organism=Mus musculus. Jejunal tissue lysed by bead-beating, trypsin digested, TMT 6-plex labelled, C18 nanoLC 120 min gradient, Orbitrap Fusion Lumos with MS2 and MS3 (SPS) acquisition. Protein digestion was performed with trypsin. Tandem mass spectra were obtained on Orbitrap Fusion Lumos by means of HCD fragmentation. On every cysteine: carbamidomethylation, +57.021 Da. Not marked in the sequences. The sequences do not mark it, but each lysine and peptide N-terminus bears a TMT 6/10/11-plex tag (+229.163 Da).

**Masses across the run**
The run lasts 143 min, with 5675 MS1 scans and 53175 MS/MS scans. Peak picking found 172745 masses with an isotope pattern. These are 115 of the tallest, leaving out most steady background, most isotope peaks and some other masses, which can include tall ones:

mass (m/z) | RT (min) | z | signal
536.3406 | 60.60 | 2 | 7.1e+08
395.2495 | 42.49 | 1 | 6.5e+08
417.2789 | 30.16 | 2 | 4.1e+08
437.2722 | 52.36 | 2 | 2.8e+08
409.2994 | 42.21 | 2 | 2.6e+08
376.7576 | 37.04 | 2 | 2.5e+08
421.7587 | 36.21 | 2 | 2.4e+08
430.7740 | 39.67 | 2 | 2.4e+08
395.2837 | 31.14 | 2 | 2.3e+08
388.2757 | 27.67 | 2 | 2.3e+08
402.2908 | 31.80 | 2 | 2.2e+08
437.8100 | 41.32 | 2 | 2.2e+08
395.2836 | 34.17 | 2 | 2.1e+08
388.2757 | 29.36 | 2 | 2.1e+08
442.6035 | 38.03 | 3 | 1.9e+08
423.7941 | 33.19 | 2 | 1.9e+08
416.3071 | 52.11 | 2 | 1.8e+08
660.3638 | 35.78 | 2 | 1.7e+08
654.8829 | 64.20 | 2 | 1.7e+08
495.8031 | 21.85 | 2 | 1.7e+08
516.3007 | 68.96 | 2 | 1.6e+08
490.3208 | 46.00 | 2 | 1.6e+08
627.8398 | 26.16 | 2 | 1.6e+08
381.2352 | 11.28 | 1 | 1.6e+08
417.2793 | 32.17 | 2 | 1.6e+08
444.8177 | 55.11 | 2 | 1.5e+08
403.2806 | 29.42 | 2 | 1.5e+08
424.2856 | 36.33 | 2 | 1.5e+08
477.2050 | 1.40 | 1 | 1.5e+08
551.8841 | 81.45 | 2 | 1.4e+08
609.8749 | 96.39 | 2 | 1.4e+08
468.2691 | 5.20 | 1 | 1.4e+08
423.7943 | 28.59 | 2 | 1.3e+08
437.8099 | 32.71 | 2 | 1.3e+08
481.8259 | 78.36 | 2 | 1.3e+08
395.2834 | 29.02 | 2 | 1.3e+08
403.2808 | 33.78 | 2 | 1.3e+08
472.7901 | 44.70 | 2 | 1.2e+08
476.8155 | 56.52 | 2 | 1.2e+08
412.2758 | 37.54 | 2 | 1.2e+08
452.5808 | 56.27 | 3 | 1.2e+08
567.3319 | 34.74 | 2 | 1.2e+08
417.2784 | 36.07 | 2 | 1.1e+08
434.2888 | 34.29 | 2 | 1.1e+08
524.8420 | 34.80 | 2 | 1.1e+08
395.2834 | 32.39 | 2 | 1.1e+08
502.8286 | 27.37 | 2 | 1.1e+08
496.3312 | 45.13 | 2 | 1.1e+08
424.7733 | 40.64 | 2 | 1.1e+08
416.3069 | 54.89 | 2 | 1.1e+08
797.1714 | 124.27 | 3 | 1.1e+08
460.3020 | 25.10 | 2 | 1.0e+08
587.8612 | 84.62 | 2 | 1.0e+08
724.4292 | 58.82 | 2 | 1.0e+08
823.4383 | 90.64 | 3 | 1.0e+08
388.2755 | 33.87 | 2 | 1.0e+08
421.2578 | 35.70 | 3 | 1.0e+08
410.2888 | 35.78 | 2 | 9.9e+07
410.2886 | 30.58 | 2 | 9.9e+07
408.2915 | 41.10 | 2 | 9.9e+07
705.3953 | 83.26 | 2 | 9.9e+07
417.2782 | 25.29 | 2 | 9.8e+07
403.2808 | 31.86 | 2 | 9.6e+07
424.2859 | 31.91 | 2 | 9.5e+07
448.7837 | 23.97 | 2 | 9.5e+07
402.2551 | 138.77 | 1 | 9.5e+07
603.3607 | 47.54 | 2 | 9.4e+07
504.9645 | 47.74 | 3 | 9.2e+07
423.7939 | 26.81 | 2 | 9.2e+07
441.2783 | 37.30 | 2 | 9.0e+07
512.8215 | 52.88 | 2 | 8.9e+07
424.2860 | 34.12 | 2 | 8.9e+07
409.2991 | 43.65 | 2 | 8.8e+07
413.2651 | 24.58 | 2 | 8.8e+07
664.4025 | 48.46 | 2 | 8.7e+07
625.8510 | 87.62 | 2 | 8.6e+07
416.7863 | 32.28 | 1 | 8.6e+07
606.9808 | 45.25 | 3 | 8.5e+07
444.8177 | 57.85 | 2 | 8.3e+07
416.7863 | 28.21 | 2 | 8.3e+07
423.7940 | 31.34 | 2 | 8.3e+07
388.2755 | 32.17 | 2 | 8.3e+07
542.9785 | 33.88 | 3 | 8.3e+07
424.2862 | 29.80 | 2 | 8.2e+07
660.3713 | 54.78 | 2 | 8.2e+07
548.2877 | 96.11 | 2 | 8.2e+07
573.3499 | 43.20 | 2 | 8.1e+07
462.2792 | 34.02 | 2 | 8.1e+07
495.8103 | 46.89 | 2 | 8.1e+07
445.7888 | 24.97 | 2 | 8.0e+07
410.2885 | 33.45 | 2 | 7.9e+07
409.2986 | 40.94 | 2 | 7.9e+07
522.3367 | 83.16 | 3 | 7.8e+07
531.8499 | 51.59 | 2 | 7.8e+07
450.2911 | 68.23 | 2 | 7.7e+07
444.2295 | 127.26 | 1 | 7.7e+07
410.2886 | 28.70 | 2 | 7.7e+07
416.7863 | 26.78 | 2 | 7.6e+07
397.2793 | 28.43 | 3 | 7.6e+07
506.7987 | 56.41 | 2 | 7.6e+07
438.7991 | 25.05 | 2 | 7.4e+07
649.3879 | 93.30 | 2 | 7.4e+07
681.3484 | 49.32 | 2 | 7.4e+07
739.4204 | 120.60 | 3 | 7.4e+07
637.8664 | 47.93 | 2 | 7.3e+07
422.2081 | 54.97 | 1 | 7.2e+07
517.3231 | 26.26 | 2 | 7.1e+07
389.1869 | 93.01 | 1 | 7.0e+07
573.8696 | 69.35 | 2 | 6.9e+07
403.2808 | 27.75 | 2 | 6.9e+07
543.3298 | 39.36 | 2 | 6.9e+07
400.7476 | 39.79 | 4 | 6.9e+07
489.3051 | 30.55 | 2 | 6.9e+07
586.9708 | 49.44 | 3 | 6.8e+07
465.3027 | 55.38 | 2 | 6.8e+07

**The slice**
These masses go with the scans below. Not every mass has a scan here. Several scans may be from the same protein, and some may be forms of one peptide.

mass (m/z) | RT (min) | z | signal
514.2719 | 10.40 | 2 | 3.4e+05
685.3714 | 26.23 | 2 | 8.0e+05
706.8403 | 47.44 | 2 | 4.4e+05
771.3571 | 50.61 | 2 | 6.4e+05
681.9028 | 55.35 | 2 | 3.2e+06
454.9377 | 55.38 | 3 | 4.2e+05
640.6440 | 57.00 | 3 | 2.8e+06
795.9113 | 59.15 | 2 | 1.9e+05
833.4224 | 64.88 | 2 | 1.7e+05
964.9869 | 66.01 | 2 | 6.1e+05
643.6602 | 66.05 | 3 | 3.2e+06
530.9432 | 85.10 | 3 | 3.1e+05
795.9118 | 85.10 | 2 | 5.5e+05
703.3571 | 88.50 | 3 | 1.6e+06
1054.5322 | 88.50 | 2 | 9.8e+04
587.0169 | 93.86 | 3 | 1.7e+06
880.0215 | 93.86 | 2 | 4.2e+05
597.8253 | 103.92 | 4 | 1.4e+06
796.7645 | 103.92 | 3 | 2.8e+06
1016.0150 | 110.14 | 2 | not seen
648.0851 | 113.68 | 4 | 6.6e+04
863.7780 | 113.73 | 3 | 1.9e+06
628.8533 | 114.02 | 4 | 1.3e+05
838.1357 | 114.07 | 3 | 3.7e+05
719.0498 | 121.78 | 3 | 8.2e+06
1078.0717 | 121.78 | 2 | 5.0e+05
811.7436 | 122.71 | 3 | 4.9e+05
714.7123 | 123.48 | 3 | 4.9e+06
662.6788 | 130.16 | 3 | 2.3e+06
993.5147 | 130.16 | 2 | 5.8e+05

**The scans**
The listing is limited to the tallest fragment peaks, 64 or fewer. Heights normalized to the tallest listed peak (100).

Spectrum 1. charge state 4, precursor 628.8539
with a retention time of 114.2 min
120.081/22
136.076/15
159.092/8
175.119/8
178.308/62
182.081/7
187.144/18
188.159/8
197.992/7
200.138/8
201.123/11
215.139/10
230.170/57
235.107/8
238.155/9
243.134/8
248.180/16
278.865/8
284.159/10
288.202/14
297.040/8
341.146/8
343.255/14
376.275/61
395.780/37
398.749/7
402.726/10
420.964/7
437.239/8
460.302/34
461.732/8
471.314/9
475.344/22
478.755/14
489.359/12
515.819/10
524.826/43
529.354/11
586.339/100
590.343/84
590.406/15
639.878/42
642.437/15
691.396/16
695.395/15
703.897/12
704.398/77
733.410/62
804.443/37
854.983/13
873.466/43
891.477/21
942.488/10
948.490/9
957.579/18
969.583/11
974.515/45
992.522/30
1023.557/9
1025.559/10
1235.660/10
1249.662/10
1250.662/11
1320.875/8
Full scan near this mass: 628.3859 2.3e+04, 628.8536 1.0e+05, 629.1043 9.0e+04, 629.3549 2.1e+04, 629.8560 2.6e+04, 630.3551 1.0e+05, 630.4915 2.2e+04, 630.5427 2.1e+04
Matches:
1. LQDFASTIEVMEEGKK - very high
From: Myosin-11 (Myh11, O08638)
Peak identities: 120.081: Imm-F | 187.144: TI-CO internal | 215.139: TI internal | 230.170: cleaved tag | 243.134: IE internal | 343.255: b1 | 376.275: y1 | 395.780: y3²⁺ | 460.302: y4²⁺ | 471.314: b2 | 515.819: y5-H2O²⁺ | 524.826: y5²⁺ | 586.339: b3 | 590.343: y6²⁺ | 639.878: y7²⁺ | 695.395: y8-H2O²⁺ | 704.398: y8²⁺ | 733.410: b4 | 804.443: b5 | 854.983: y11²⁺ | 873.466: b6-H2O | 891.477: b6 | 974.515: b7-H2O | 992.522: b7

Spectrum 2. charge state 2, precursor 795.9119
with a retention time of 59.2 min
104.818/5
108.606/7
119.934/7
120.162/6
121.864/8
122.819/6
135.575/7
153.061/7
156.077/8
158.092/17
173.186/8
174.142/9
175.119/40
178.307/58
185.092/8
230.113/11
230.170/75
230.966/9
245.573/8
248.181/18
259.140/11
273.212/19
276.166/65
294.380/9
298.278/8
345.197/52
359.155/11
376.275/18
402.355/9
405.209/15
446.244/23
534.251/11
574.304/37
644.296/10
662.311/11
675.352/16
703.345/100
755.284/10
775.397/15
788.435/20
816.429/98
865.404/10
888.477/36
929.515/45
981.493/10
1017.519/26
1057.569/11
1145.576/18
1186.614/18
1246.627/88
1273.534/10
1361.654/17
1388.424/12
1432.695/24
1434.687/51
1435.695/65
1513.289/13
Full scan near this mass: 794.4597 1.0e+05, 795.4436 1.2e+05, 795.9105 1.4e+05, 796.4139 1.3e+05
Matches:
1. DTQELLQEETR - very high
From: Myosin-11 (Myh11, O08638) (or a close relative)
Peak identities: 158.092: y1-NH3 | 175.119: y1 | 230.113: TQ internal | 230.170: cleaved tag | 259.140: y2-NH3 | 276.166: y2 | 345.197: b1 | 359.155: TQE internal | 405.209: y3 | 446.244: b2 | 534.251: y4 | 574.304: b3 | 644.296: y5-H2O | 662.311: y5 | 675.352: a4 | 703.345: b4 | 775.397: y6 | 788.435: a5 | 816.429: b5 | 888.477: y7 | 929.515: b6 | 1017.519: y8 | 1057.569: b7 | 1145.576: y9 | 1186.614: b8 | 1246.627: y10

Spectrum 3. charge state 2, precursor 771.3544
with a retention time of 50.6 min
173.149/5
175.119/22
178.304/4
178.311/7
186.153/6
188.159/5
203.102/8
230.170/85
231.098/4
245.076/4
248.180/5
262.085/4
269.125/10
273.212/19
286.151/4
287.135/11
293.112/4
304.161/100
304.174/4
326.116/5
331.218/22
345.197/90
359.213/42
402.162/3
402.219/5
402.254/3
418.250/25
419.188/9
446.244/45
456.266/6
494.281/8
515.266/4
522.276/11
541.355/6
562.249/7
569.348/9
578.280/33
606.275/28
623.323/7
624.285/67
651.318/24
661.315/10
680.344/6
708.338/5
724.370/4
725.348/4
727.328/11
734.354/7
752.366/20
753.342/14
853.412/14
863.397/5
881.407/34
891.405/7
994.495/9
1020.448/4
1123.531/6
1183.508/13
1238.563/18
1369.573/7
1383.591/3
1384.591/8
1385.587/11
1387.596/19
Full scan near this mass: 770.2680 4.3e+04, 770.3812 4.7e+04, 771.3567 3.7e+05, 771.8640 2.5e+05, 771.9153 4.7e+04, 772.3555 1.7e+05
Matches:
1. EYETELEDER - high
From: Myosin-11 (Myh11, O08638)
Peak identities: 175.119: y1 | 230.170: cleaved tag | 286.151: y2-H2O | 287.135: y2-NH3 | 304.161: y2 | 331.218: a1 | 359.213: b1 | 402.162: y3-NH3 | 419.188: y3 | 494.281: a2 | 522.276: b2 | 623.323: a3 | 651.318: b3 | 661.315: y5 | 724.370: a4 | 734.354: b4-H2O | 752.366: b4 | 853.412: a5 | 863.397: b5-H2O | 881.407: b5 | 891.405: y7 | 994.495: b6 | 1020.448: y8 | 1123.531: b7 | 1183.508: y9 | 1238.563: b8

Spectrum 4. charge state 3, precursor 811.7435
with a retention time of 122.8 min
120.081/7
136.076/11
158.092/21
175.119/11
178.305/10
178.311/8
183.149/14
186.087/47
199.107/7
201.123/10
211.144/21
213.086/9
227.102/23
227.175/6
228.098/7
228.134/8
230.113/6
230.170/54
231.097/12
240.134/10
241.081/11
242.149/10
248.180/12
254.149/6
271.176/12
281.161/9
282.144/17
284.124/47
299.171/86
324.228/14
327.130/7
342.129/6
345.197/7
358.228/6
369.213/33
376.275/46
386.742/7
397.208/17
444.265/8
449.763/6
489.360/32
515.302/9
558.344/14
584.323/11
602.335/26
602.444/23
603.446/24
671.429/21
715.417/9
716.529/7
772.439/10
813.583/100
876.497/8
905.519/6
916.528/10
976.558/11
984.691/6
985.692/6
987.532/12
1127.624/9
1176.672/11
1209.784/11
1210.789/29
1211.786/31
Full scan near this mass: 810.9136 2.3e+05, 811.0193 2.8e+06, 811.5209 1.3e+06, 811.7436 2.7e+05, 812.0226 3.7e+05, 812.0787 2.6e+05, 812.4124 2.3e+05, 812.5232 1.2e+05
Matches:
1. DVASLGSQLQDTQELLQEET - moderate
From: Myosin-11 (Myh11, O08638), if the peptide is right
Peak identities: 230.170: cleaved tag | 231.097: y2-H2O | 345.197: b1 | 444.265: b2 | 515.302: b3 | 584.323: b4-H2O | 602.335: b4 | 715.417: b5 | 772.439: b6 | 987.532: b8

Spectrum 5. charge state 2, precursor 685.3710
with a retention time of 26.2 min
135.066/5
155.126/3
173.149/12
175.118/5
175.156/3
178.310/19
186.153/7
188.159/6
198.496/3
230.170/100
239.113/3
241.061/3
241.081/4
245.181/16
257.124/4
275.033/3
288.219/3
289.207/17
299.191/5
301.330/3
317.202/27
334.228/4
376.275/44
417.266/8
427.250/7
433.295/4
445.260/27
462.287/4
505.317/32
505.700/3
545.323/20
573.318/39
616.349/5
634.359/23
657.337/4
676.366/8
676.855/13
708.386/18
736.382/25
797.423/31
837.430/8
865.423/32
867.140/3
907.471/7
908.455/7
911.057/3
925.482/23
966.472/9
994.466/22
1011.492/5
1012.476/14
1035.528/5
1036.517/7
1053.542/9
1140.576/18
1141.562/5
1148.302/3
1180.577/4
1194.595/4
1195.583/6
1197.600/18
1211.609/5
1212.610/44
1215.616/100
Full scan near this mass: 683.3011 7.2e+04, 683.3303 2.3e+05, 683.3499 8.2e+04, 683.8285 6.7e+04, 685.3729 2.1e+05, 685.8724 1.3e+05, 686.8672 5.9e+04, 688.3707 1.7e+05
Matches:
1. SQQYEEK - very high
From: Myosin-11 (Myh11, O08638)
Peak identities: 230.170: cleaved tag | 257.124: QQ internal | 289.207: a1 | 317.202: b1 | 376.275: y1 | 417.266: a2 | 427.250: b2-H2O | 445.260: b2 | 505.317: y2 | 545.323: a3 | 573.318: b3 | 616.349: y3-H2O | 634.359: y3 | 676.366: parent-H2O²⁺ | 676.855: parent-NH3²⁺ | 708.386: a4 | 736.382: b4 | 797.423: y4 | 837.430: a5 | 865.423: b5 | 907.471: y5-H2O | 908.455: y5-NH3 | 925.482: y5 | 966.472: a6 | 994.466: b6 | 1035.528: y6-H2O | 1036.517: y6-NH3 | 1053.542: y6

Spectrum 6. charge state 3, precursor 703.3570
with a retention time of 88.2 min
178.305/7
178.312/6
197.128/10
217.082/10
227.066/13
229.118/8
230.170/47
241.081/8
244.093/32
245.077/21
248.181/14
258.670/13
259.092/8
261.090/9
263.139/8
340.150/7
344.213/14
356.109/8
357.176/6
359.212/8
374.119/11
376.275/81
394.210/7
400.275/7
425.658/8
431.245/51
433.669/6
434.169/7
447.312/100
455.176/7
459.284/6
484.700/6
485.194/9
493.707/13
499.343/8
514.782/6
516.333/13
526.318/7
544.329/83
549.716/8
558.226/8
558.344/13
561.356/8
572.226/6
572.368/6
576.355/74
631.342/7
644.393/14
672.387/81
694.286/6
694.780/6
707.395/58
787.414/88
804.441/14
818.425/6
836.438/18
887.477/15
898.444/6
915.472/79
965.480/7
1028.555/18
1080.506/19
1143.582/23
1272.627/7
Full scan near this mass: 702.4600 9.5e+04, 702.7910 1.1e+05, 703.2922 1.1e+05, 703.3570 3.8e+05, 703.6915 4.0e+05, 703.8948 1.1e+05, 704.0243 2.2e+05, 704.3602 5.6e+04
Matches:
1. NSLQDQLDEEMEAK - very high
From: Myosin-11 (Myh11, O08638)
Peak identities: 217.082: DE-CO internal | 227.066: DE-H2O internal | 229.118: LD internal | 230.170: cleaved tag | 241.081: EE-H2O internal | 244.093: QD internal | 245.077: DE internal | 259.092: EE internal | 261.090: EM internal | 344.213: b1 | 356.109: DEE-H2O internal | 357.176: LQD internal | 374.119: DEE internal | 376.275: y1 | 431.245: b2 | 447.312: y2 | 516.333: a3 | 526.318: b3-H2O | 544.329: b3 | 558.344: y3-H2O | 576.355: y3 | 644.393: a4 | 672.387: b4 | 707.395: y4 | 787.414: b5 | 818.425: y5-H2O | 836.438: y5 | 887.477: a6 | 898.444: b6-NH3 | 915.472: b6 | 965.480: y6 | 1028.555: b7 | 1080.506: y7 | 1143.582: b8 | 1272.627: b9

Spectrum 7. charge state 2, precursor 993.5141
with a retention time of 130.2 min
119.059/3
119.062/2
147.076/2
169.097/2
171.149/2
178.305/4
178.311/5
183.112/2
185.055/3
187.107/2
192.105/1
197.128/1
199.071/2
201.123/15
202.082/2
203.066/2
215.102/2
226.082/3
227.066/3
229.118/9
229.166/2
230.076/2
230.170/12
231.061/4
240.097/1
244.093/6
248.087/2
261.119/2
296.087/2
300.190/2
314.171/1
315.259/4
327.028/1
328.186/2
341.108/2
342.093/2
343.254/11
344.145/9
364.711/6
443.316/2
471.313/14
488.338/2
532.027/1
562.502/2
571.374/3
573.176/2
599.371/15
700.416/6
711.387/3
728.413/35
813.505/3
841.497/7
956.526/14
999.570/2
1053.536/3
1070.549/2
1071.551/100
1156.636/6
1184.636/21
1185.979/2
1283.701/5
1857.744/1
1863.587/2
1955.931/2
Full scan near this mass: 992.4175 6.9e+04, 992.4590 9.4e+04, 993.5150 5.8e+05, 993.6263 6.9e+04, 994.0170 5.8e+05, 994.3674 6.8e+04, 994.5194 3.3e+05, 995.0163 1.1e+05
Matches:
1. LQQELDDLVVDLDNQ - very high
From: Myosin-11 (Myh11, O08638)
Peak identities: 147.076: y1 | 187.107: VD-CO internal | 201.123: LD-CO internal | 202.082: DN-CO internal | 203.066: DD-CO internal | 215.102: VD internal | 229.118: LD internal | 230.076: DN internal | 230.170: cleaved tag | 231.061: DD internal | 244.093: y2-NH3 | 261.119: y2 | 314.171: VVD internal | 315.259: a1 | 328.186: DLV internal | 343.254: b1 | 344.145: LDD internal | 443.316: a2 | 471.313: b2 | 571.374: a3 | 599.371: b3 | 700.416: a4 | 711.387: b4-NH3 | 728.413: b4 | 813.505: a5 | 841.497: b5 | 956.526: b6 | 1053.536: b7-H2O | 1071.551: b7 | 1156.636: a8 | 1184.636: b8 | 1283.701: b9

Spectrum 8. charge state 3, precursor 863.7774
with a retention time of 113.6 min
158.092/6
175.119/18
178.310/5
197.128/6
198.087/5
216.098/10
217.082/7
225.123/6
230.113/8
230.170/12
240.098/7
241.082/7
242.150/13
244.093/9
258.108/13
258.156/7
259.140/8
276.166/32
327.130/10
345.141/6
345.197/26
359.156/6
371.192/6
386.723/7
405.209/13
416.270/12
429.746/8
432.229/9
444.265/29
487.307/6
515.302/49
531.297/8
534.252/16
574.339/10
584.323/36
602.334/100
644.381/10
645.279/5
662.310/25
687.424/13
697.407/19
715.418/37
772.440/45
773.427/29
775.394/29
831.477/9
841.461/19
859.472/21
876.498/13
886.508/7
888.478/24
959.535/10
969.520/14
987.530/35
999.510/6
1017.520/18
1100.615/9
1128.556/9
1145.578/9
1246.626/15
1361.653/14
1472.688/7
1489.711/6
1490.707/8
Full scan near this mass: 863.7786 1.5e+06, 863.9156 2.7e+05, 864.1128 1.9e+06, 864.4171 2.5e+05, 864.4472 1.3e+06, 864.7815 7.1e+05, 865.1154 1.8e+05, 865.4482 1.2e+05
Relative to scan 2, the neutral mass is about 998.50 Da heavier. Recurring here: that scan's y3, y4, y5, y6, y7, y8, y9 and y10.
Matches:
1. DVASLGSQLQDTQELLQEETR - very high
From: Myosin-11 (Myh11, O08638)
Peak identities: 158.092: y1-NH3 | 175.119: y1 | 198.087: SQ-H2O internal | 216.098: SQ internal | 217.082: DT internal | 230.113: TQ internal | 230.170: cleaved tag | 240.098: QE-H2O internal | 242.150: QL internal | 244.093: QD internal | 258.108: QE internal | 258.156: y2-H2O | 259.140: y2-NH3 | 276.166: y2 | 327.130: QDT-H2O internal | 345.141: QDT internal | 345.197: b1 | 359.156: TQE internal | 371.192: QEL internal | 405.209: y3 | 416.270: a2 | 444.265: b2 | 487.307: a3 | 515.302: b3 | 534.252: y4 | 574.339: a4 | 584.323: b4-H2O | 602.334: b4 | 645.279: y5-NH3 | 662.310: y5 | 687.424: a5 | 697.407: b5-H2O | 715.418: b5 | 772.440: b6 | 775.394: y6 | 831.477: a7 | 841.461: b7-H2O | 859.472: b7 | 888.478: y7 | 959.535: a8 | 969.520: b8-H2O | 987.530: b8 | 999.510: y8-H2O | 1017.520: y8 | 1100.615: b9 | 1128.556: y9-NH3 | 1145.578: y9 | 1246.626: y10 | 1361.653: y11 | 1472.688: y12-NH3 | 1489.711: y12 | 1490.707: y12 isotope

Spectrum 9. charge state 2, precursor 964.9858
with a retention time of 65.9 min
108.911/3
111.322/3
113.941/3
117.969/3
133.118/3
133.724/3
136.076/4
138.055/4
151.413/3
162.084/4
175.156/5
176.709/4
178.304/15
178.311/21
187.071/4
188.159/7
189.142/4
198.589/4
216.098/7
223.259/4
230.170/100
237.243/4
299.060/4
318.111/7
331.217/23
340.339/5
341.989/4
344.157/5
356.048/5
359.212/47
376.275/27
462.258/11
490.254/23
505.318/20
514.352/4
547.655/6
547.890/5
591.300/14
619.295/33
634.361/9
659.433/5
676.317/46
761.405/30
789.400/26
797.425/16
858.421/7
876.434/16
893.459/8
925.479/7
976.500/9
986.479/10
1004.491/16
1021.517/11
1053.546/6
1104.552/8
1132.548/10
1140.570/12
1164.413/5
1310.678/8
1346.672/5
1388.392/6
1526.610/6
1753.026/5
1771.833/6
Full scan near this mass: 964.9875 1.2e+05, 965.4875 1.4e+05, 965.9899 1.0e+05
Against scan 5, this peptide measures about 559.23 Da heavier. Shared peaks include that scan's y1, y2, y3, y4, y5 and y6. Shifted by that mass: that scan's b1 to 876.434 (b6 here), b2 to 1004.491 (b7 here), b3 to 1132.548 (b8 here).
Matches:
1. EMEGLSQQYEEK - very high
From: Myosin-11 (Myh11, O08638)
Peak identities: 136.076: Imm-Y | 187.071: EG internal | 216.098: SQ internal | 230.170: cleaved tag | 318.111: MEG internal | 331.217: a1 | 344.157: SQQ internal | 359.212: b1 | 376.275: y1 | 462.258: a2 | 490.254: b2 | 505.318: y2 | 591.300: a3 | 619.295: b3 | 634.361: y3 | 676.317: b4 | 761.405: a5 | 789.400: b5 | 797.425: y4 | 858.421: b6-H2O | 876.434: b6 | 925.479: y5 | 976.500: a7 | 986.479: b7-H2O | 1004.491: b7 | 1053.546: y6 | 1104.552: a8 | 1132.548: b8 | 1140.570: y7 | 1310.678: y9

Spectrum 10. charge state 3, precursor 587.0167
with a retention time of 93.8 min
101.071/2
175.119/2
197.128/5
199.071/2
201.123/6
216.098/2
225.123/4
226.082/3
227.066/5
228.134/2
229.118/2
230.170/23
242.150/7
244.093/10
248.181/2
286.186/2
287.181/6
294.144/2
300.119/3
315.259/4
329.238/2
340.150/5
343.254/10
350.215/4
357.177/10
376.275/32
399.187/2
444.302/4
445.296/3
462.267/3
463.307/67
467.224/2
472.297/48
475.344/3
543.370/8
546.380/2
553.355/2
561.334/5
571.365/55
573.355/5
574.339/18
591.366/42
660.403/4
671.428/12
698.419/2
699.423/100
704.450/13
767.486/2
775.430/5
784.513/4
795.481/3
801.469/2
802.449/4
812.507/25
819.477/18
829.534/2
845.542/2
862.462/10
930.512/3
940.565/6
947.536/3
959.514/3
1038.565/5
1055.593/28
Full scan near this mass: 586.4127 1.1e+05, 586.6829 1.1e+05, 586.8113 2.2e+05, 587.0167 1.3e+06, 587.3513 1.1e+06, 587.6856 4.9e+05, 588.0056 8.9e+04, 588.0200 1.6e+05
Matches:
1. LEVQLQDLQSK - very high
From: Myosin-11 (Myh11, O08638)
Peak identities: 101.071: Imm-Q | 201.123: EV-CO internal | 216.098: QS internal | 228.134: VQ internal | 229.118: EV internal | 230.170: cleaved tag | 242.150: QL internal | 244.093: QD internal | 287.181: y3-H2O²⁺ | 315.259: a1 | 343.254: b1 | 357.177: EVQ internal | 376.275: y1 | 444.302: a2 | 445.296: y2-H2O | 463.307: y2 | 472.297: b2 | 543.370: a3 | 553.355: b3-H2O | 571.365: b3 | 573.355: y3-H2O | 574.339: y3-NH3 | 591.366: y3 | 671.428: a4 | 699.423: b4 | 704.450: y4 | 784.513: a5 | 795.481: b5-NH3 | 801.469: y5-H2O | 802.449: y5-NH3 | 812.507: b5 | 819.477: y5 | 930.512: y6-NH3 | 940.565: b6 | 947.536: y6 | 1038.565: b7-NH3 | 1055.593: b7

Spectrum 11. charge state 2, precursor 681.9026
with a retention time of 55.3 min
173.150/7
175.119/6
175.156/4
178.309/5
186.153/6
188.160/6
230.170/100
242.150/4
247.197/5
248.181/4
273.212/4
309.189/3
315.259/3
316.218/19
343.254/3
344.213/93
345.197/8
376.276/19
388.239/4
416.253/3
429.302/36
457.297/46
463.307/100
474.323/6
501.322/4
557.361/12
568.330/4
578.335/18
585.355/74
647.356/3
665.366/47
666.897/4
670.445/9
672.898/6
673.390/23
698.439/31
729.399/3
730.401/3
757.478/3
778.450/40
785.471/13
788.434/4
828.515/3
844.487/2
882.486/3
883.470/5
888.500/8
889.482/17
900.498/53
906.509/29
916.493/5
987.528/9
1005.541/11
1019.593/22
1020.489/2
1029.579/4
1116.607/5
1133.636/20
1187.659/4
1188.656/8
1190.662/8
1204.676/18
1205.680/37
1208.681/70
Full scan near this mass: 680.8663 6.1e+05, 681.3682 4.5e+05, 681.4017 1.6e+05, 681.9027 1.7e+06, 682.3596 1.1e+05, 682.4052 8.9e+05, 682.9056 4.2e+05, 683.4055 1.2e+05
Matches:
1. NIQLSDSK - very high
From: Myosin-11 (Myh11, O08638)
Peak identities: 230.170: cleaved tag | 242.150: IQ internal | 316.218: a1 | 344.213: b1 | 376.276: y1 | 429.302: a2 | 457.297: b2 | 463.307: y2 | 557.361: a3 | 568.330: b3-NH3 | 578.335: y3 | 585.355: b3 | 647.356: y4-H2O | 665.366: y4 | 670.445: a4 | 672.898: parent-H2O²⁺ | 673.390: parent-NH3²⁺ | 698.439: b4 | 757.478: a5 | 778.450: y5 | 785.471: b5 | 882.486: b6-H2O | 883.470: b6-NH3 | 888.500: y6-H2O | 889.482: y6-NH3 | 900.498: b6 | 906.509: y6 | 987.528: b7 | 1019.593: y7

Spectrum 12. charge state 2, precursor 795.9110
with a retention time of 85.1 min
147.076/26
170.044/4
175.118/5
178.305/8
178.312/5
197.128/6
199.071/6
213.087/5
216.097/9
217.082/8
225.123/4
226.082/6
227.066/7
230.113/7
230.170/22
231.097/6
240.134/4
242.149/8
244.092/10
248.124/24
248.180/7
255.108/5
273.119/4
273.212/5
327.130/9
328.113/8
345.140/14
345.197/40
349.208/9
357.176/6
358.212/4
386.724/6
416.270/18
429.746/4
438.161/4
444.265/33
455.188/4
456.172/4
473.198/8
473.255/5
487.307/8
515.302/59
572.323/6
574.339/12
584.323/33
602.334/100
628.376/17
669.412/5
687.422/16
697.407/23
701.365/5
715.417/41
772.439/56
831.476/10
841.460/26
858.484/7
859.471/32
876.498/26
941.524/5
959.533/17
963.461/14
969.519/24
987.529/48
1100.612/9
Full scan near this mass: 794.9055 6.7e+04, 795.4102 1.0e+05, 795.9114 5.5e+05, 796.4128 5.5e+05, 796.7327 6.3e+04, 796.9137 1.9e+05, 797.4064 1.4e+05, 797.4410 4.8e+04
Against scan 8, the neutral mass is about 998.50 Da lighter. Shared peaks include that scan's b2, b3, b4, b5, b6, b7, b8 and b9. Moved by the same mass: scan 8's y9 to 147.076 (y1 here), y10 to 248.124 (y2 here).
Matches:
1. DVASLGSQLQDTQ - very high
From: Myosin-11 (Myh11, O08638)
Peak identities: 147.076: y1 | 199.071: DT-H2O internal | 216.097: SQ internal | 217.082: DT internal | 230.113: y2-H2O | 230.170: cleaved tag | 231.097: y2-NH3 | 242.149: QL internal | 244.092: QD internal | 248.124: y2 | 255.108: GSQ-H2O internal | 273.119: GSQ internal | 345.140: y3-H2O | 345.197: b1 | 357.176: LQD internal | 416.270: a2 | 444.265: b2 | 473.198: y4-H2O | 487.307: a3 | 515.302: b3 | 574.339: a4 | 584.323: b4-H2O | 602.334: b4 | 687.422: a5 | 697.407: b5-H2O | 715.417: b5 | 772.439: b6 | 831.476: a7 | 841.460: b7-H2O | 859.471: b7 | 959.533: a8 | 969.519: b8-H2O | 987.529: b8 | 1100.612: b9

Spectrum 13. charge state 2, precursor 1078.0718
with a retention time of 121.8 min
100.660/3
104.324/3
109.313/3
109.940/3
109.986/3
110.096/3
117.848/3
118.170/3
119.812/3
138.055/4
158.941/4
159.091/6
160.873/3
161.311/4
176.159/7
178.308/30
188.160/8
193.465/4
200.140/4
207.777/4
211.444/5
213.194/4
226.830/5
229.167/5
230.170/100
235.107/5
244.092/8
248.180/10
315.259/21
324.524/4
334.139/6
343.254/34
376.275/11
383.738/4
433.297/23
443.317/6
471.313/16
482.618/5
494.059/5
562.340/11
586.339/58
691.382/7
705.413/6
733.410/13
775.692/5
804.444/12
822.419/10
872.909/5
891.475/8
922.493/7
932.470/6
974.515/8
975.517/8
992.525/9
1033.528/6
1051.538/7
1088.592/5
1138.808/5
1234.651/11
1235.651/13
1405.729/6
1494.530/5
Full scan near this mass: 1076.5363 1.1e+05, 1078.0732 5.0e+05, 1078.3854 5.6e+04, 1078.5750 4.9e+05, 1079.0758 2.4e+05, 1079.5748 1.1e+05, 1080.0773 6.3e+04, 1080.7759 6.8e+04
Against scan 1, the neutral mass is about 357.26 Da lighter. Shared peaks include scan 1's b1, b2, b3, b4, b5, b6, b7 and y1.
Matches:
1. LQDFASTIEVMEEGK - very high
From: Myosin-11 (Myh11, O08638)
Peak identities: 230.170: cleaved tag | 244.092: QD internal | 315.259: a1 | 334.139: DFA internal | 343.254: b1 | 376.275: y1 | 433.297: y2 | 443.317: a2 | 471.313: b2 | 562.340: y3 | 586.339: b3 | 691.382: y4 | 705.413: a4 | 733.410: b4 | 804.444: b5 | 822.419: y5 | 891.475: b6 | 974.515: b7-H2O | 975.517: b7-H2O isotope | 992.525: b7 | 1088.592: b8-NH3 | 1234.651: b9 | 1235.651: b9 isotope

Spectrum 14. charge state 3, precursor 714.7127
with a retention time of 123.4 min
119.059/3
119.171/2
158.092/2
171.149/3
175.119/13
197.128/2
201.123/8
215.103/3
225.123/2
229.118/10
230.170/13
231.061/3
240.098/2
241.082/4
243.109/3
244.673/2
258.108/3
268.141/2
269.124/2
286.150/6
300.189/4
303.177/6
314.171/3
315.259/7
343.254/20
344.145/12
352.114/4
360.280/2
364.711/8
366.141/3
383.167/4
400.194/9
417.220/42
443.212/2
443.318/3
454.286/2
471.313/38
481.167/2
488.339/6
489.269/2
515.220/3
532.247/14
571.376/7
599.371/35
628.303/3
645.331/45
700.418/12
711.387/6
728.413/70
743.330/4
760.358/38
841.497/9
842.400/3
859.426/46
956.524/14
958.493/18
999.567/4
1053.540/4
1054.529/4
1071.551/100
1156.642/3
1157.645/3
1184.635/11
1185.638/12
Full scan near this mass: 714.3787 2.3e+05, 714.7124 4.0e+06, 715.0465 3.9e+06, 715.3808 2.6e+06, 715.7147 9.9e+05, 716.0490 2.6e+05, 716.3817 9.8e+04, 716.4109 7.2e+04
Compared with scan 7, this peptide measures about 156.10 Da heavier. Recurring here: that scan's b1, b2, b3, b4, b5, b6, b7 and b8. Moved by the same mass: scan 7's y1 to 303.177 (y2 here), y2 to 417.220 (y3 here).
Matches:
1. LQQELDDLVVDLDNQR - very high
From: Myosin-11 (Myh11, O08638)
Peak identities: 158.092: y1-NH3 | 175.119: y1 | 201.123: LD-CO internal | 215.103: VD internal | 229.118: LD internal | 230.170: cleaved tag | 231.061: DD internal | 240.098: QE-H2O internal | 243.109: NQ internal | 258.108: QE internal | 286.150: y2-NH3 | 303.177: y2 | 314.171: VVD internal | 315.259: a1 | 343.254: b1 | 344.145: LDD internal | 400.194: y3-NH3 | 417.220: y3 | 443.212: DDLV internal | 443.318: a2 | 454.286: b2-NH3 | 471.313: b2 | 515.220: y4-NH3 | 532.247: y4 | 571.376: a3 | 599.371: b3 | 628.303: y5-NH3 | 645.331: y5 | 700.418: a4 | 711.387: b4-NH3 | 728.413: b4 | 743.330: y6-NH3 | 760.358: y6 | 841.497: b5 | 842.400: y7-NH3 | 859.426: y7 | 956.524: b6 | 958.493: y8 | 1053.540: b7-H2O | 1054.529: b7-NH3 | 1071.551: b7 | 1156.642: a8 | 1157.645: a8 isotope | 1184.635: b8 | 1185.638: b8 isotope

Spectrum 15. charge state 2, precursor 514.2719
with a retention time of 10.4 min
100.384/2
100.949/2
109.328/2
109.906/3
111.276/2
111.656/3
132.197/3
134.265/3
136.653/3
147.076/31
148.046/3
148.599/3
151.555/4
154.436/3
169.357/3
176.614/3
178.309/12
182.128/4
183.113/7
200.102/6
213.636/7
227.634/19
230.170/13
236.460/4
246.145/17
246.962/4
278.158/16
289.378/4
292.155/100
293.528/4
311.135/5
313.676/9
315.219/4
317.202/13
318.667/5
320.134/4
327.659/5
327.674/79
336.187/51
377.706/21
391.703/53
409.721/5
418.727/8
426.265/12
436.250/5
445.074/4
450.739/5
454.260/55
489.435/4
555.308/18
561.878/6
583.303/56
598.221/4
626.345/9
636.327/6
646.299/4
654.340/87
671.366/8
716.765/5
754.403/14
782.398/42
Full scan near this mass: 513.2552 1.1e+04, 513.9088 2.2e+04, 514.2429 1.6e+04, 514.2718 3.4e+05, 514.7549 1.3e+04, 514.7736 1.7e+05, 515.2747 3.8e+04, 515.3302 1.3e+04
Matches:
1. SHEAQVQ - very high
From: Myosin-11 (Myh11, O08638)
Peak identities: 147.076: y1 | 200.102: AQ internal | 230.170: cleaved tag | 246.145: y2 | 317.202: b1 | 318.667: b4-H2O²⁺ | 327.674: b4²⁺ | 391.703: b5²⁺ | 426.265: a2 | 436.250: b2-H2O | 454.260: b2 | 555.308: a3 | 583.303: b3 | 626.345: a4 | 636.327: b4-H2O | 654.340: b4 | 754.403: a5 | 782.398: b5

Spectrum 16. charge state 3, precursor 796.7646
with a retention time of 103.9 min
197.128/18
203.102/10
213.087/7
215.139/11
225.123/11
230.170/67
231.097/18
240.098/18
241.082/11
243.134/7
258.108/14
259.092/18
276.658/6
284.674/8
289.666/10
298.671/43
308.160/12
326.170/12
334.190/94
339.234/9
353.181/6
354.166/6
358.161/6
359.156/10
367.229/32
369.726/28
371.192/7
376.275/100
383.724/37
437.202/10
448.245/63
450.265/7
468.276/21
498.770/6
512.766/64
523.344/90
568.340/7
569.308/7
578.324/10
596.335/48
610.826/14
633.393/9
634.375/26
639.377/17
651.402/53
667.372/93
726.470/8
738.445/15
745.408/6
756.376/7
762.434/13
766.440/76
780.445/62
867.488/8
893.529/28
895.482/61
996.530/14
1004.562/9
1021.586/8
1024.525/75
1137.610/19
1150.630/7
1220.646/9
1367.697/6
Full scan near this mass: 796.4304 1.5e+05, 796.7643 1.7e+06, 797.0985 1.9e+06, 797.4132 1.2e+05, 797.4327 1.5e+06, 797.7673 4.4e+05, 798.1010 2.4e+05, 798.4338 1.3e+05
Matches:
1. HTQAVEELTEQLEQFK - very high
From: Myosin-11 (Myh11, O08638)
Peak identities: 197.128: LT-H2O internal | 203.102: TE-CO internal | 213.087: TE-H2O internal | 215.139: LT internal | 225.123: EL-H2O internal | 230.170: cleaved tag | 231.097: TE internal | 240.098: EQ-H2O internal | 241.082: EE-H2O internal | 243.134: EL internal | 258.108: EQ internal | 259.092: EE internal | 289.666: b3-H2O²⁺ | 298.671: b3²⁺ | 334.190: b4²⁺ | 339.234: a1 | 353.181: EQL-H2O internal | 358.161: VEE internal | 359.156: TEQ internal | 367.229: b1 | 371.192: EQL internal | 376.275: y1 | 383.724: b5²⁺ | 448.245: b6²⁺ | 450.265: b2-H2O | 468.276: b2 | 512.766: b7²⁺ | 523.344: y2 | 568.340: a3 | 569.308: b8²⁺ | 578.324: b3-H2O | 596.335: b3 | 610.826: b9-H2O²⁺ | 633.393: y3-H2O | 634.375: y3-NH3 | 639.377: a4 | 651.402: y3 | 667.372: b4 | 738.445: a5 | 762.434: y4-H2O | 766.440: b5 | 780.445: y4 | 867.488: a6 | 893.529: y5 | 895.482: b6 | 996.530: a7 | 1004.562: y6-NH3 | 1021.586: y6 | 1024.525: b7 | 1137.610: b8 | 1150.630: y7 | 1220.646: b9-H2O | 1367.697: b10

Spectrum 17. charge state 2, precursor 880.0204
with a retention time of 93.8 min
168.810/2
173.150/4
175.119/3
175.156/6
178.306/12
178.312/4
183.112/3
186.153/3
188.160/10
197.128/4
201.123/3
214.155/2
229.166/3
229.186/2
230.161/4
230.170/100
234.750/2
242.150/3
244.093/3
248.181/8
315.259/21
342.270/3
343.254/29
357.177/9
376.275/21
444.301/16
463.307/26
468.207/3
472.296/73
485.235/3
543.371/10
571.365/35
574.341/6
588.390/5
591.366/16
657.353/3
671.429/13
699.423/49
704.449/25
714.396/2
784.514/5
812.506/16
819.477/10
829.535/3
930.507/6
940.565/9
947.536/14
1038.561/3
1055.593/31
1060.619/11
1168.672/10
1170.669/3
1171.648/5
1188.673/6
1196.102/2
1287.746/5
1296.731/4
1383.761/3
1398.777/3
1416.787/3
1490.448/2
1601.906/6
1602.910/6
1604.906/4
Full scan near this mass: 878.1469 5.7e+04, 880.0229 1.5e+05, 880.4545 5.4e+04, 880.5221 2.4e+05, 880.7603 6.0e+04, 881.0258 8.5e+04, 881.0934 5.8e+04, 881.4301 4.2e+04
Same neutral mass as scan 10, in a different charge state and at about the same time. Shared peaks include scan 10's b6, b7, y1, y2, y3, y4, y5 and y6.
Matches:
1. LEVQLQDLQSK - very high
From: Myosin-11 (Myh11, O08638)
Peak identities: 214.155: QL-CO internal | 230.170: cleaved tag | 242.150: QL internal | 244.093: QD internal | 315.259: a1 | 343.254: b1 | 357.177: EVQ internal | 376.275: y1 | 444.301: a2 | 463.307: y2 | 472.296: b2 | 485.235: QLQD internal | 543.371: a3 | 571.365: b3 | 574.341: y3-NH3 | 591.366: y3 | 671.429: a4 | 699.423: b4 | 704.449: y4 | 784.514: a5 | 812.506: b5 | 819.477: y5 | 930.507: y6-NH3 | 940.565: b6 | 947.536: y6 | 1038.561: b7-NH3 | 1055.593: b7 | 1060.619: y7 | 1168.672: b8 | 1170.669: y8-H2O | 1171.648: y8-NH3 | 1188.673: y8 | 1287.746: y9 | 1296.731: b9 | 1383.761: b10 | 1398.777: y10-H2O | 1416.787: y10

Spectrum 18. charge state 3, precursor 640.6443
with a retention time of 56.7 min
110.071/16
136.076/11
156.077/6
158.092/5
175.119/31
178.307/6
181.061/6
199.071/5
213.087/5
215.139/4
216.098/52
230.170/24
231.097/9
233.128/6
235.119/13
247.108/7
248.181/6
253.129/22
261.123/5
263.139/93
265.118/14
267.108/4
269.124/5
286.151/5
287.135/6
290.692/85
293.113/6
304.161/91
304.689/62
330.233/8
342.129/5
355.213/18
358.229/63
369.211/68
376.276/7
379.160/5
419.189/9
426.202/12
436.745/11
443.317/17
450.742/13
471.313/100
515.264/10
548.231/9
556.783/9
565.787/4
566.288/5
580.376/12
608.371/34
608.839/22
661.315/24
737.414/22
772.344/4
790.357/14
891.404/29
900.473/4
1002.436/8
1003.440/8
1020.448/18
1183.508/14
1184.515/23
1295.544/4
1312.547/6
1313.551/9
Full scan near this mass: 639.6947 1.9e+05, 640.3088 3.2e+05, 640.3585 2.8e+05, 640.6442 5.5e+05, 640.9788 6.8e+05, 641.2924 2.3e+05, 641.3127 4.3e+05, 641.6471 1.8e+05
Against scan 3, the neutral mass is about 378.22 Da heavier. Recurring here: that scan's y1, y2, y3, y5, y7, y8 and y9. Moved by the same mass: scan 3's b1 to 737.414 (b4 here), b2 to 900.473 (b5 here).
Matches:
1. QLHEYETELEDER - very high
From: Myosin-11 (Myh11, O08638)
Peak identities: 110.071: Imm-H | 136.076: Imm-Y | 158.092: y1-NH3 | 175.119: y1 | 213.087: ET-H2O internal | 230.170: cleaved tag | 231.097: ET internal | 265.118: EY-CO internal | 267.108: HE internal | 286.151: y2-H2O | 287.135: y2-NH3 | 293.113: EY internal | 304.161: y2 | 304.689: b3²⁺ | 330.233: a1 | 358.229: b1 | 369.211: b4²⁺ | 419.189: y3 | 443.317: a2 | 450.742: b5²⁺ | 471.313: b2 | 515.264: b6²⁺ | 548.231: y4 | 556.783: b7-H2O²⁺ | 565.787: b7²⁺ | 566.288: b7²⁺ isotope | 580.376: a3 | 608.371: b3 | 661.315: y5 | 737.414: b4 | 772.344: y6-H2O | 790.357: y6 | 891.404: y7 | 900.473: b5 | 1002.436: y8-H2O | 1003.440: y8-H2O isotope | 1020.448: y8 | 1183.508: y9 | 1312.547: y10 | 1313.551: y10 isotope

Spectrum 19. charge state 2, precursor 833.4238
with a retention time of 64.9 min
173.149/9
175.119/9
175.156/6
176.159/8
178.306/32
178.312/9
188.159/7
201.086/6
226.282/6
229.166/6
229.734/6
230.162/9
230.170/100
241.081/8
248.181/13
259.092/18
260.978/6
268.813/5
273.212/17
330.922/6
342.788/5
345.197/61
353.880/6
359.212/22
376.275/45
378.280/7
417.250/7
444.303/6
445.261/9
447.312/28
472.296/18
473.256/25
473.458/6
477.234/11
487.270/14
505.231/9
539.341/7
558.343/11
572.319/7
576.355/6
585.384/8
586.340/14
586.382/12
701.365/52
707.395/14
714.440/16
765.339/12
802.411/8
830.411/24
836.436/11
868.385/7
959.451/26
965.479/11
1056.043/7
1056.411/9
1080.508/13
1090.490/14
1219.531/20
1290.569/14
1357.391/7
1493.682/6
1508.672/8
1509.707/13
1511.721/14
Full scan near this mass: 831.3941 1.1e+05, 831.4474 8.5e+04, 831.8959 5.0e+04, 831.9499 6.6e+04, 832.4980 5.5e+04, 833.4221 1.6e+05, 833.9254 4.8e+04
Against scan 6, the neutral mass is about 442.22 Da lighter. Recurring here: scan 6's y1, y2, y3, y4, y5, y6 and y7. Shifted by that mass: that scan's b5 to 345.197 (b1 here), b6 to 473.256 (b2 here), b7 to 586.340 (b3 here), b8 to 701.365 (b4 here), b9 to 830.411 (b5 here).
Matches:
1. DQLDEEMEAK - very high
From: Myosin-11 (Myh11, O08638)
Peak identities: 201.086: EA internal | 230.170: cleaved tag | 241.081: EE-H2O internal | 259.092: EE internal | 345.197: b1 | 376.275: y1 | 445.261: a2 | 447.312: y2 | 473.256: b2 | 558.343: a3 | 576.355: y3 | 586.340: b3 | 701.365: b4 | 707.395: y4 | 802.411: a5 | 830.411: b5 | 836.436: y5 | 959.451: b6 | 965.479: y6 | 1080.508: y7 | 1090.490: b7 | 1219.531: b8 | 1290.569: b9

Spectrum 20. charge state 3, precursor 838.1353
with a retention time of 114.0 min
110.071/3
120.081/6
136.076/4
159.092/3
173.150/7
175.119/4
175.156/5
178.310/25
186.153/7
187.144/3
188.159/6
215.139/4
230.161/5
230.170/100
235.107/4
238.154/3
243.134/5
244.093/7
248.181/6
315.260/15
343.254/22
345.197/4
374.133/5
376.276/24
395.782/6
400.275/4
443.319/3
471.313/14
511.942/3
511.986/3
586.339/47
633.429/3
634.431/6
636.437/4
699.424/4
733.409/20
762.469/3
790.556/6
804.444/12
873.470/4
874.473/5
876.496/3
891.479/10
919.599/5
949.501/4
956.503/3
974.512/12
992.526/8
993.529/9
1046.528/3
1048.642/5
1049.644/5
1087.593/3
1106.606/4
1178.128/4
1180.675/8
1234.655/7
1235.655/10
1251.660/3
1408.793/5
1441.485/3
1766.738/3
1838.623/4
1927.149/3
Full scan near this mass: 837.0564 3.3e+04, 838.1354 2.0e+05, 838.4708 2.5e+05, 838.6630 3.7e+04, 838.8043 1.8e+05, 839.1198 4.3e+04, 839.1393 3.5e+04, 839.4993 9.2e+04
Same neutral mass as scan 1, in a different charge state and at about the same time. Shared peaks include that scan's b2, b3, b4, b5, b6, b7, y1 and y3²⁺.
Matches:
1. LQDFASTIEVMEEGKK - very high
From: Myosin-11 (Myh11, O08638)
Peak identities: 120.081: Imm-F | 187.144: TI-CO internal | 215.139: TI internal | 230.170: cleaved tag | 243.134: IE internal | 244.093: QD internal | 315.260: a1 | 343.254: b1 | 376.276: y1 | 395.782: y3²⁺ | 443.319: a2 | 471.313: b2 | 586.339: b3 | 733.409: b4 | 790.556: y3 | 804.444: b5 | 873.470: b6-H2O | 891.479: b6 | 919.599: y4 | 974.512: b7-H2O | 992.526: b7 | 993.529: b7 isotope | 1048.642: y5 | 1049.644: y5 isotope | 1087.593: b8-H2O | 1234.655: b9 | 1235.655: b9 isotope

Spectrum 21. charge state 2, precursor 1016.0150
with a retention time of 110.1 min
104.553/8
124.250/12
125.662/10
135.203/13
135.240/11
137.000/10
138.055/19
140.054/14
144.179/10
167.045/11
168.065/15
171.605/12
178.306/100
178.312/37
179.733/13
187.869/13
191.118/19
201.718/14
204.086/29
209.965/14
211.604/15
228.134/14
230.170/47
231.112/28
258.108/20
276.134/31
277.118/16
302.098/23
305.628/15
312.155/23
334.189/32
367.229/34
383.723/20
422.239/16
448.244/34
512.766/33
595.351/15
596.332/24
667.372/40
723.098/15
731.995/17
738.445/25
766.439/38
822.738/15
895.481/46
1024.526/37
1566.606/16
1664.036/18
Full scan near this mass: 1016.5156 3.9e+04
Compared with scan 16, this peptide measures about 357.26 Da lighter. The peaks in common include that scan's b1, b3, b4, b5, b6, b7 and b7²⁺.
Matches:
1. HTQAVEELTEQLEQF - high
From: Myosin-11 (Myh11, O08638)
Peak identities: 230.170: cleaved tag | 276.134: y2-H2O | 277.118: y2-NH3 | 367.229: b1 | 512.766: b7²⁺ | 596.332: b3 | 667.372: b4 | 738.445: a5 | 766.439: b5 | 895.481: b6 | 1024.526: b7

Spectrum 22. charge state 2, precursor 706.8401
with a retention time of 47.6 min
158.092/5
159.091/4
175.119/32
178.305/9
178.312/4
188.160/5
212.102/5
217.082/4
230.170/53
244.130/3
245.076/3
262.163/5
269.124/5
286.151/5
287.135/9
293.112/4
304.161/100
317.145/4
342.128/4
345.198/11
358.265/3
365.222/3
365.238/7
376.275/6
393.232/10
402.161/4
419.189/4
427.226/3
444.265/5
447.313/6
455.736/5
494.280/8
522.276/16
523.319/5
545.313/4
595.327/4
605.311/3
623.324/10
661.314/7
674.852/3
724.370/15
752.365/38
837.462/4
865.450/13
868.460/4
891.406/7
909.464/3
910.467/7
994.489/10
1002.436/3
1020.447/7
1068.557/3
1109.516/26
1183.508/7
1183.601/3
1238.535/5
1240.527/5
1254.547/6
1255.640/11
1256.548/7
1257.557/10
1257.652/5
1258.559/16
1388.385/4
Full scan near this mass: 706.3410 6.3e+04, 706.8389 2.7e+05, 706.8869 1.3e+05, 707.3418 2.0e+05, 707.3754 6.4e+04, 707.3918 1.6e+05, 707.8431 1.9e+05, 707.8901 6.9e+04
Relative to scan 3, the neutral mass is about 129.03 Da lighter. Recurring here: that scan's y1, y2, y3, y5, y7 and y8. Shifted by that mass: scan 3's b3 to 522.276 (b2 here), b4 to 623.324 (b3 here), b5 to 752.365 (b4 here), b6 to 865.450 (b5 here), b7 to 994.489 (b6 here).
Matches:
1. YETELEDER - very high
From: Myosin-11 (Myh11, O08638)
Peak identities: 158.092: y1-NH3 | 175.119: y1 | 217.082: ED-CO internal | 230.170: cleaved tag | 245.076: ED internal | 286.151: y2-H2O | 287.135: y2-NH3 | 304.161: y2 | 365.238: a1 | 393.232: b1 | 402.161: y3-NH3 | 419.189: y3 | 494.280: a2 | 522.276: b2 | 595.327: a3 | 605.311: b3-H2O | 623.324: b3 | 661.314: y5 | 724.370: a4 | 752.365: b4 | 865.450: b5 | 891.406: y7 | 994.489: b6 | 1002.436: y8-H2O | 1020.447: y8 | 1109.516: b7

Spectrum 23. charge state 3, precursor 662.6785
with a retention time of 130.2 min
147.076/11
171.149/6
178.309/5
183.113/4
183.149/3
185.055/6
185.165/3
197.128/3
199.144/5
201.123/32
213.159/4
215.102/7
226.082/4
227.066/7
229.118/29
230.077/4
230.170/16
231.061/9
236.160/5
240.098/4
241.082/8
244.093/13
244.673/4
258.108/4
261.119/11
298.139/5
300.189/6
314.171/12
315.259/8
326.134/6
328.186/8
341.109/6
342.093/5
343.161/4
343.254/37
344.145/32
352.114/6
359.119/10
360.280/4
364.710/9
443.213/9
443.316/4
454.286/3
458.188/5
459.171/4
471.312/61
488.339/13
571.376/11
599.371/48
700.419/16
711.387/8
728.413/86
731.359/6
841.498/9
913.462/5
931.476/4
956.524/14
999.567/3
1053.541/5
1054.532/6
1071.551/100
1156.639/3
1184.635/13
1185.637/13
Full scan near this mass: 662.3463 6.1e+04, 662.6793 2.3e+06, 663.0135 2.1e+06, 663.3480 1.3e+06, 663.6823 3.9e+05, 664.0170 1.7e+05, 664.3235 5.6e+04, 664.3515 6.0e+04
The same neutral mass as scan 7, in a different charge state and at about the same time. The peaks in common include that scan's b3, b4, b5, b6, b7, b8, y1 and y2.
Matches:
1. LQQELDDLVVDLDNQ - very high
From: Myosin-11 (Myh11, O08638)
Peak identities: 147.076: y1 | 171.149: VV-CO internal | 185.165: LV-CO internal | 199.144: VV internal | 201.123: LD-CO internal | 213.159: LV internal | 215.102: VD internal | 229.118: LD internal | 230.077: DN internal | 230.170: cleaved tag | 231.061: DD internal | 240.098: QE-H2O internal | 244.093: y2-NH3 | 258.108: QE internal | 261.119: y2 | 314.171: VVD internal | 315.259: a1 | 328.186: DLV internal | 343.161: LDN internal | 343.254: b1 | 344.145: LDD internal | 359.119: y3-NH3 | 443.213: DDLV internal | 443.316: a2 | 454.286: b2-NH3 | 458.188: DLDN internal | 471.312: b2 | 571.376: a3 | 599.371: b3 | 700.419: a4 | 711.387: b4-NH3 | 728.413: b4 | 841.498: b5 | 956.524: b6 | 1053.541: b7-H2O | 1054.532: b7-NH3 | 1071.551: b7 | 1156.639: a8 | 1184.635: b8 | 1185.637: b8 isotope

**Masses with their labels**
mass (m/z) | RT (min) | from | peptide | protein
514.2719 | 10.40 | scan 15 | SHEAQVQ | Myh11
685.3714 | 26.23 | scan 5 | SQQYEEK | Myh11
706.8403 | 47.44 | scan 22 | YETELEDER | Myh11
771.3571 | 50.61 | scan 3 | EYETELEDER | Myh11
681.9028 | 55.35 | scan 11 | NIQLSDSK | Myh11
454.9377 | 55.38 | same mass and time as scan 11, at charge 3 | NIQLSDSK | Myh11
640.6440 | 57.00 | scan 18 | QLHEYETELEDER | Myh11
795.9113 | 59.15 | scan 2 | DTQELLQEETR | Myh11 (or a close relative)
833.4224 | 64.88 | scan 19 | DQLDEEMEAK | Myh11
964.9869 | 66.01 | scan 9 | EMEGLSQQYEEK | Myh11
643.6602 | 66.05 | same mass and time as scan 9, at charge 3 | EMEGLSQQYEEK | Myh11
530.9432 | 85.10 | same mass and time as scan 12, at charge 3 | DVASLGSQLQDTQ | Myh11
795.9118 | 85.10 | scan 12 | DVASLGSQLQDTQ | Myh11
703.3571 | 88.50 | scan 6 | NSLQDQLDEEMEAK | Myh11
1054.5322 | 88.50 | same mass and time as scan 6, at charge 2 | NSLQDQLDEEMEAK | Myh11
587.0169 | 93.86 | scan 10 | LEVQLQDLQSK | Myh11
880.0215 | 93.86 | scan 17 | LEVQLQDLQSK | Myh11
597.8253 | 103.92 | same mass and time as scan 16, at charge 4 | HTQAVEELTEQLEQFK | Myh11
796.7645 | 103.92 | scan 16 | HTQAVEELTEQLEQFK | Myh11
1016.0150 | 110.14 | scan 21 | HTQAVEELTEQLEQF | Myh11
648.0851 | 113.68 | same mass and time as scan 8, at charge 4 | DVASLGSQLQDTQELLQEETR | Myh11
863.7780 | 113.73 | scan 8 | DVASLGSQLQDTQELLQEETR | Myh11
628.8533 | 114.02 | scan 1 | LQDFASTIEVMEEGKK | Myh11
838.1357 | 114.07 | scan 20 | LQDFASTIEVMEEGKK | Myh11
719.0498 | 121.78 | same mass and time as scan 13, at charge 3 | LQDFASTIEVMEEGK | Myh11
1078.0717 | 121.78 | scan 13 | LQDFASTIEVMEEGK | Myh11
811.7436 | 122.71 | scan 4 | DVASLGSQLQDTQELLQEET (uncertain) | Myh11, if the peptide is right
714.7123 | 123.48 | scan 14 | LQQELDDLVVDLDNQR | Myh11
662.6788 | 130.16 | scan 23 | LQQELDDLVVDLDNQ | Myh11
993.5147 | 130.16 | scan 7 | LQQELDDLVVDLDNQ | Myh11

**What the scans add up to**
- Scans 1, 2, 3, 5, 6, 7, 8, 9, 10, 11, 12, 13, 14, 15, 16, 17, 18, 19, 20, 21, 22 and 23: 19 peptides of Myosin-11 (Myh11, O08638). These scans cover residues 1189-1195, 1201-1216, 1257-1267, 1309-1329, 1346-1359, 1370-1377, 1380-1395, 1400-1411, 1425-1440 and 1597-1609 of its 1972 residues. 1 of the peptides could also come from a close relative. Scan 4 may belong here too.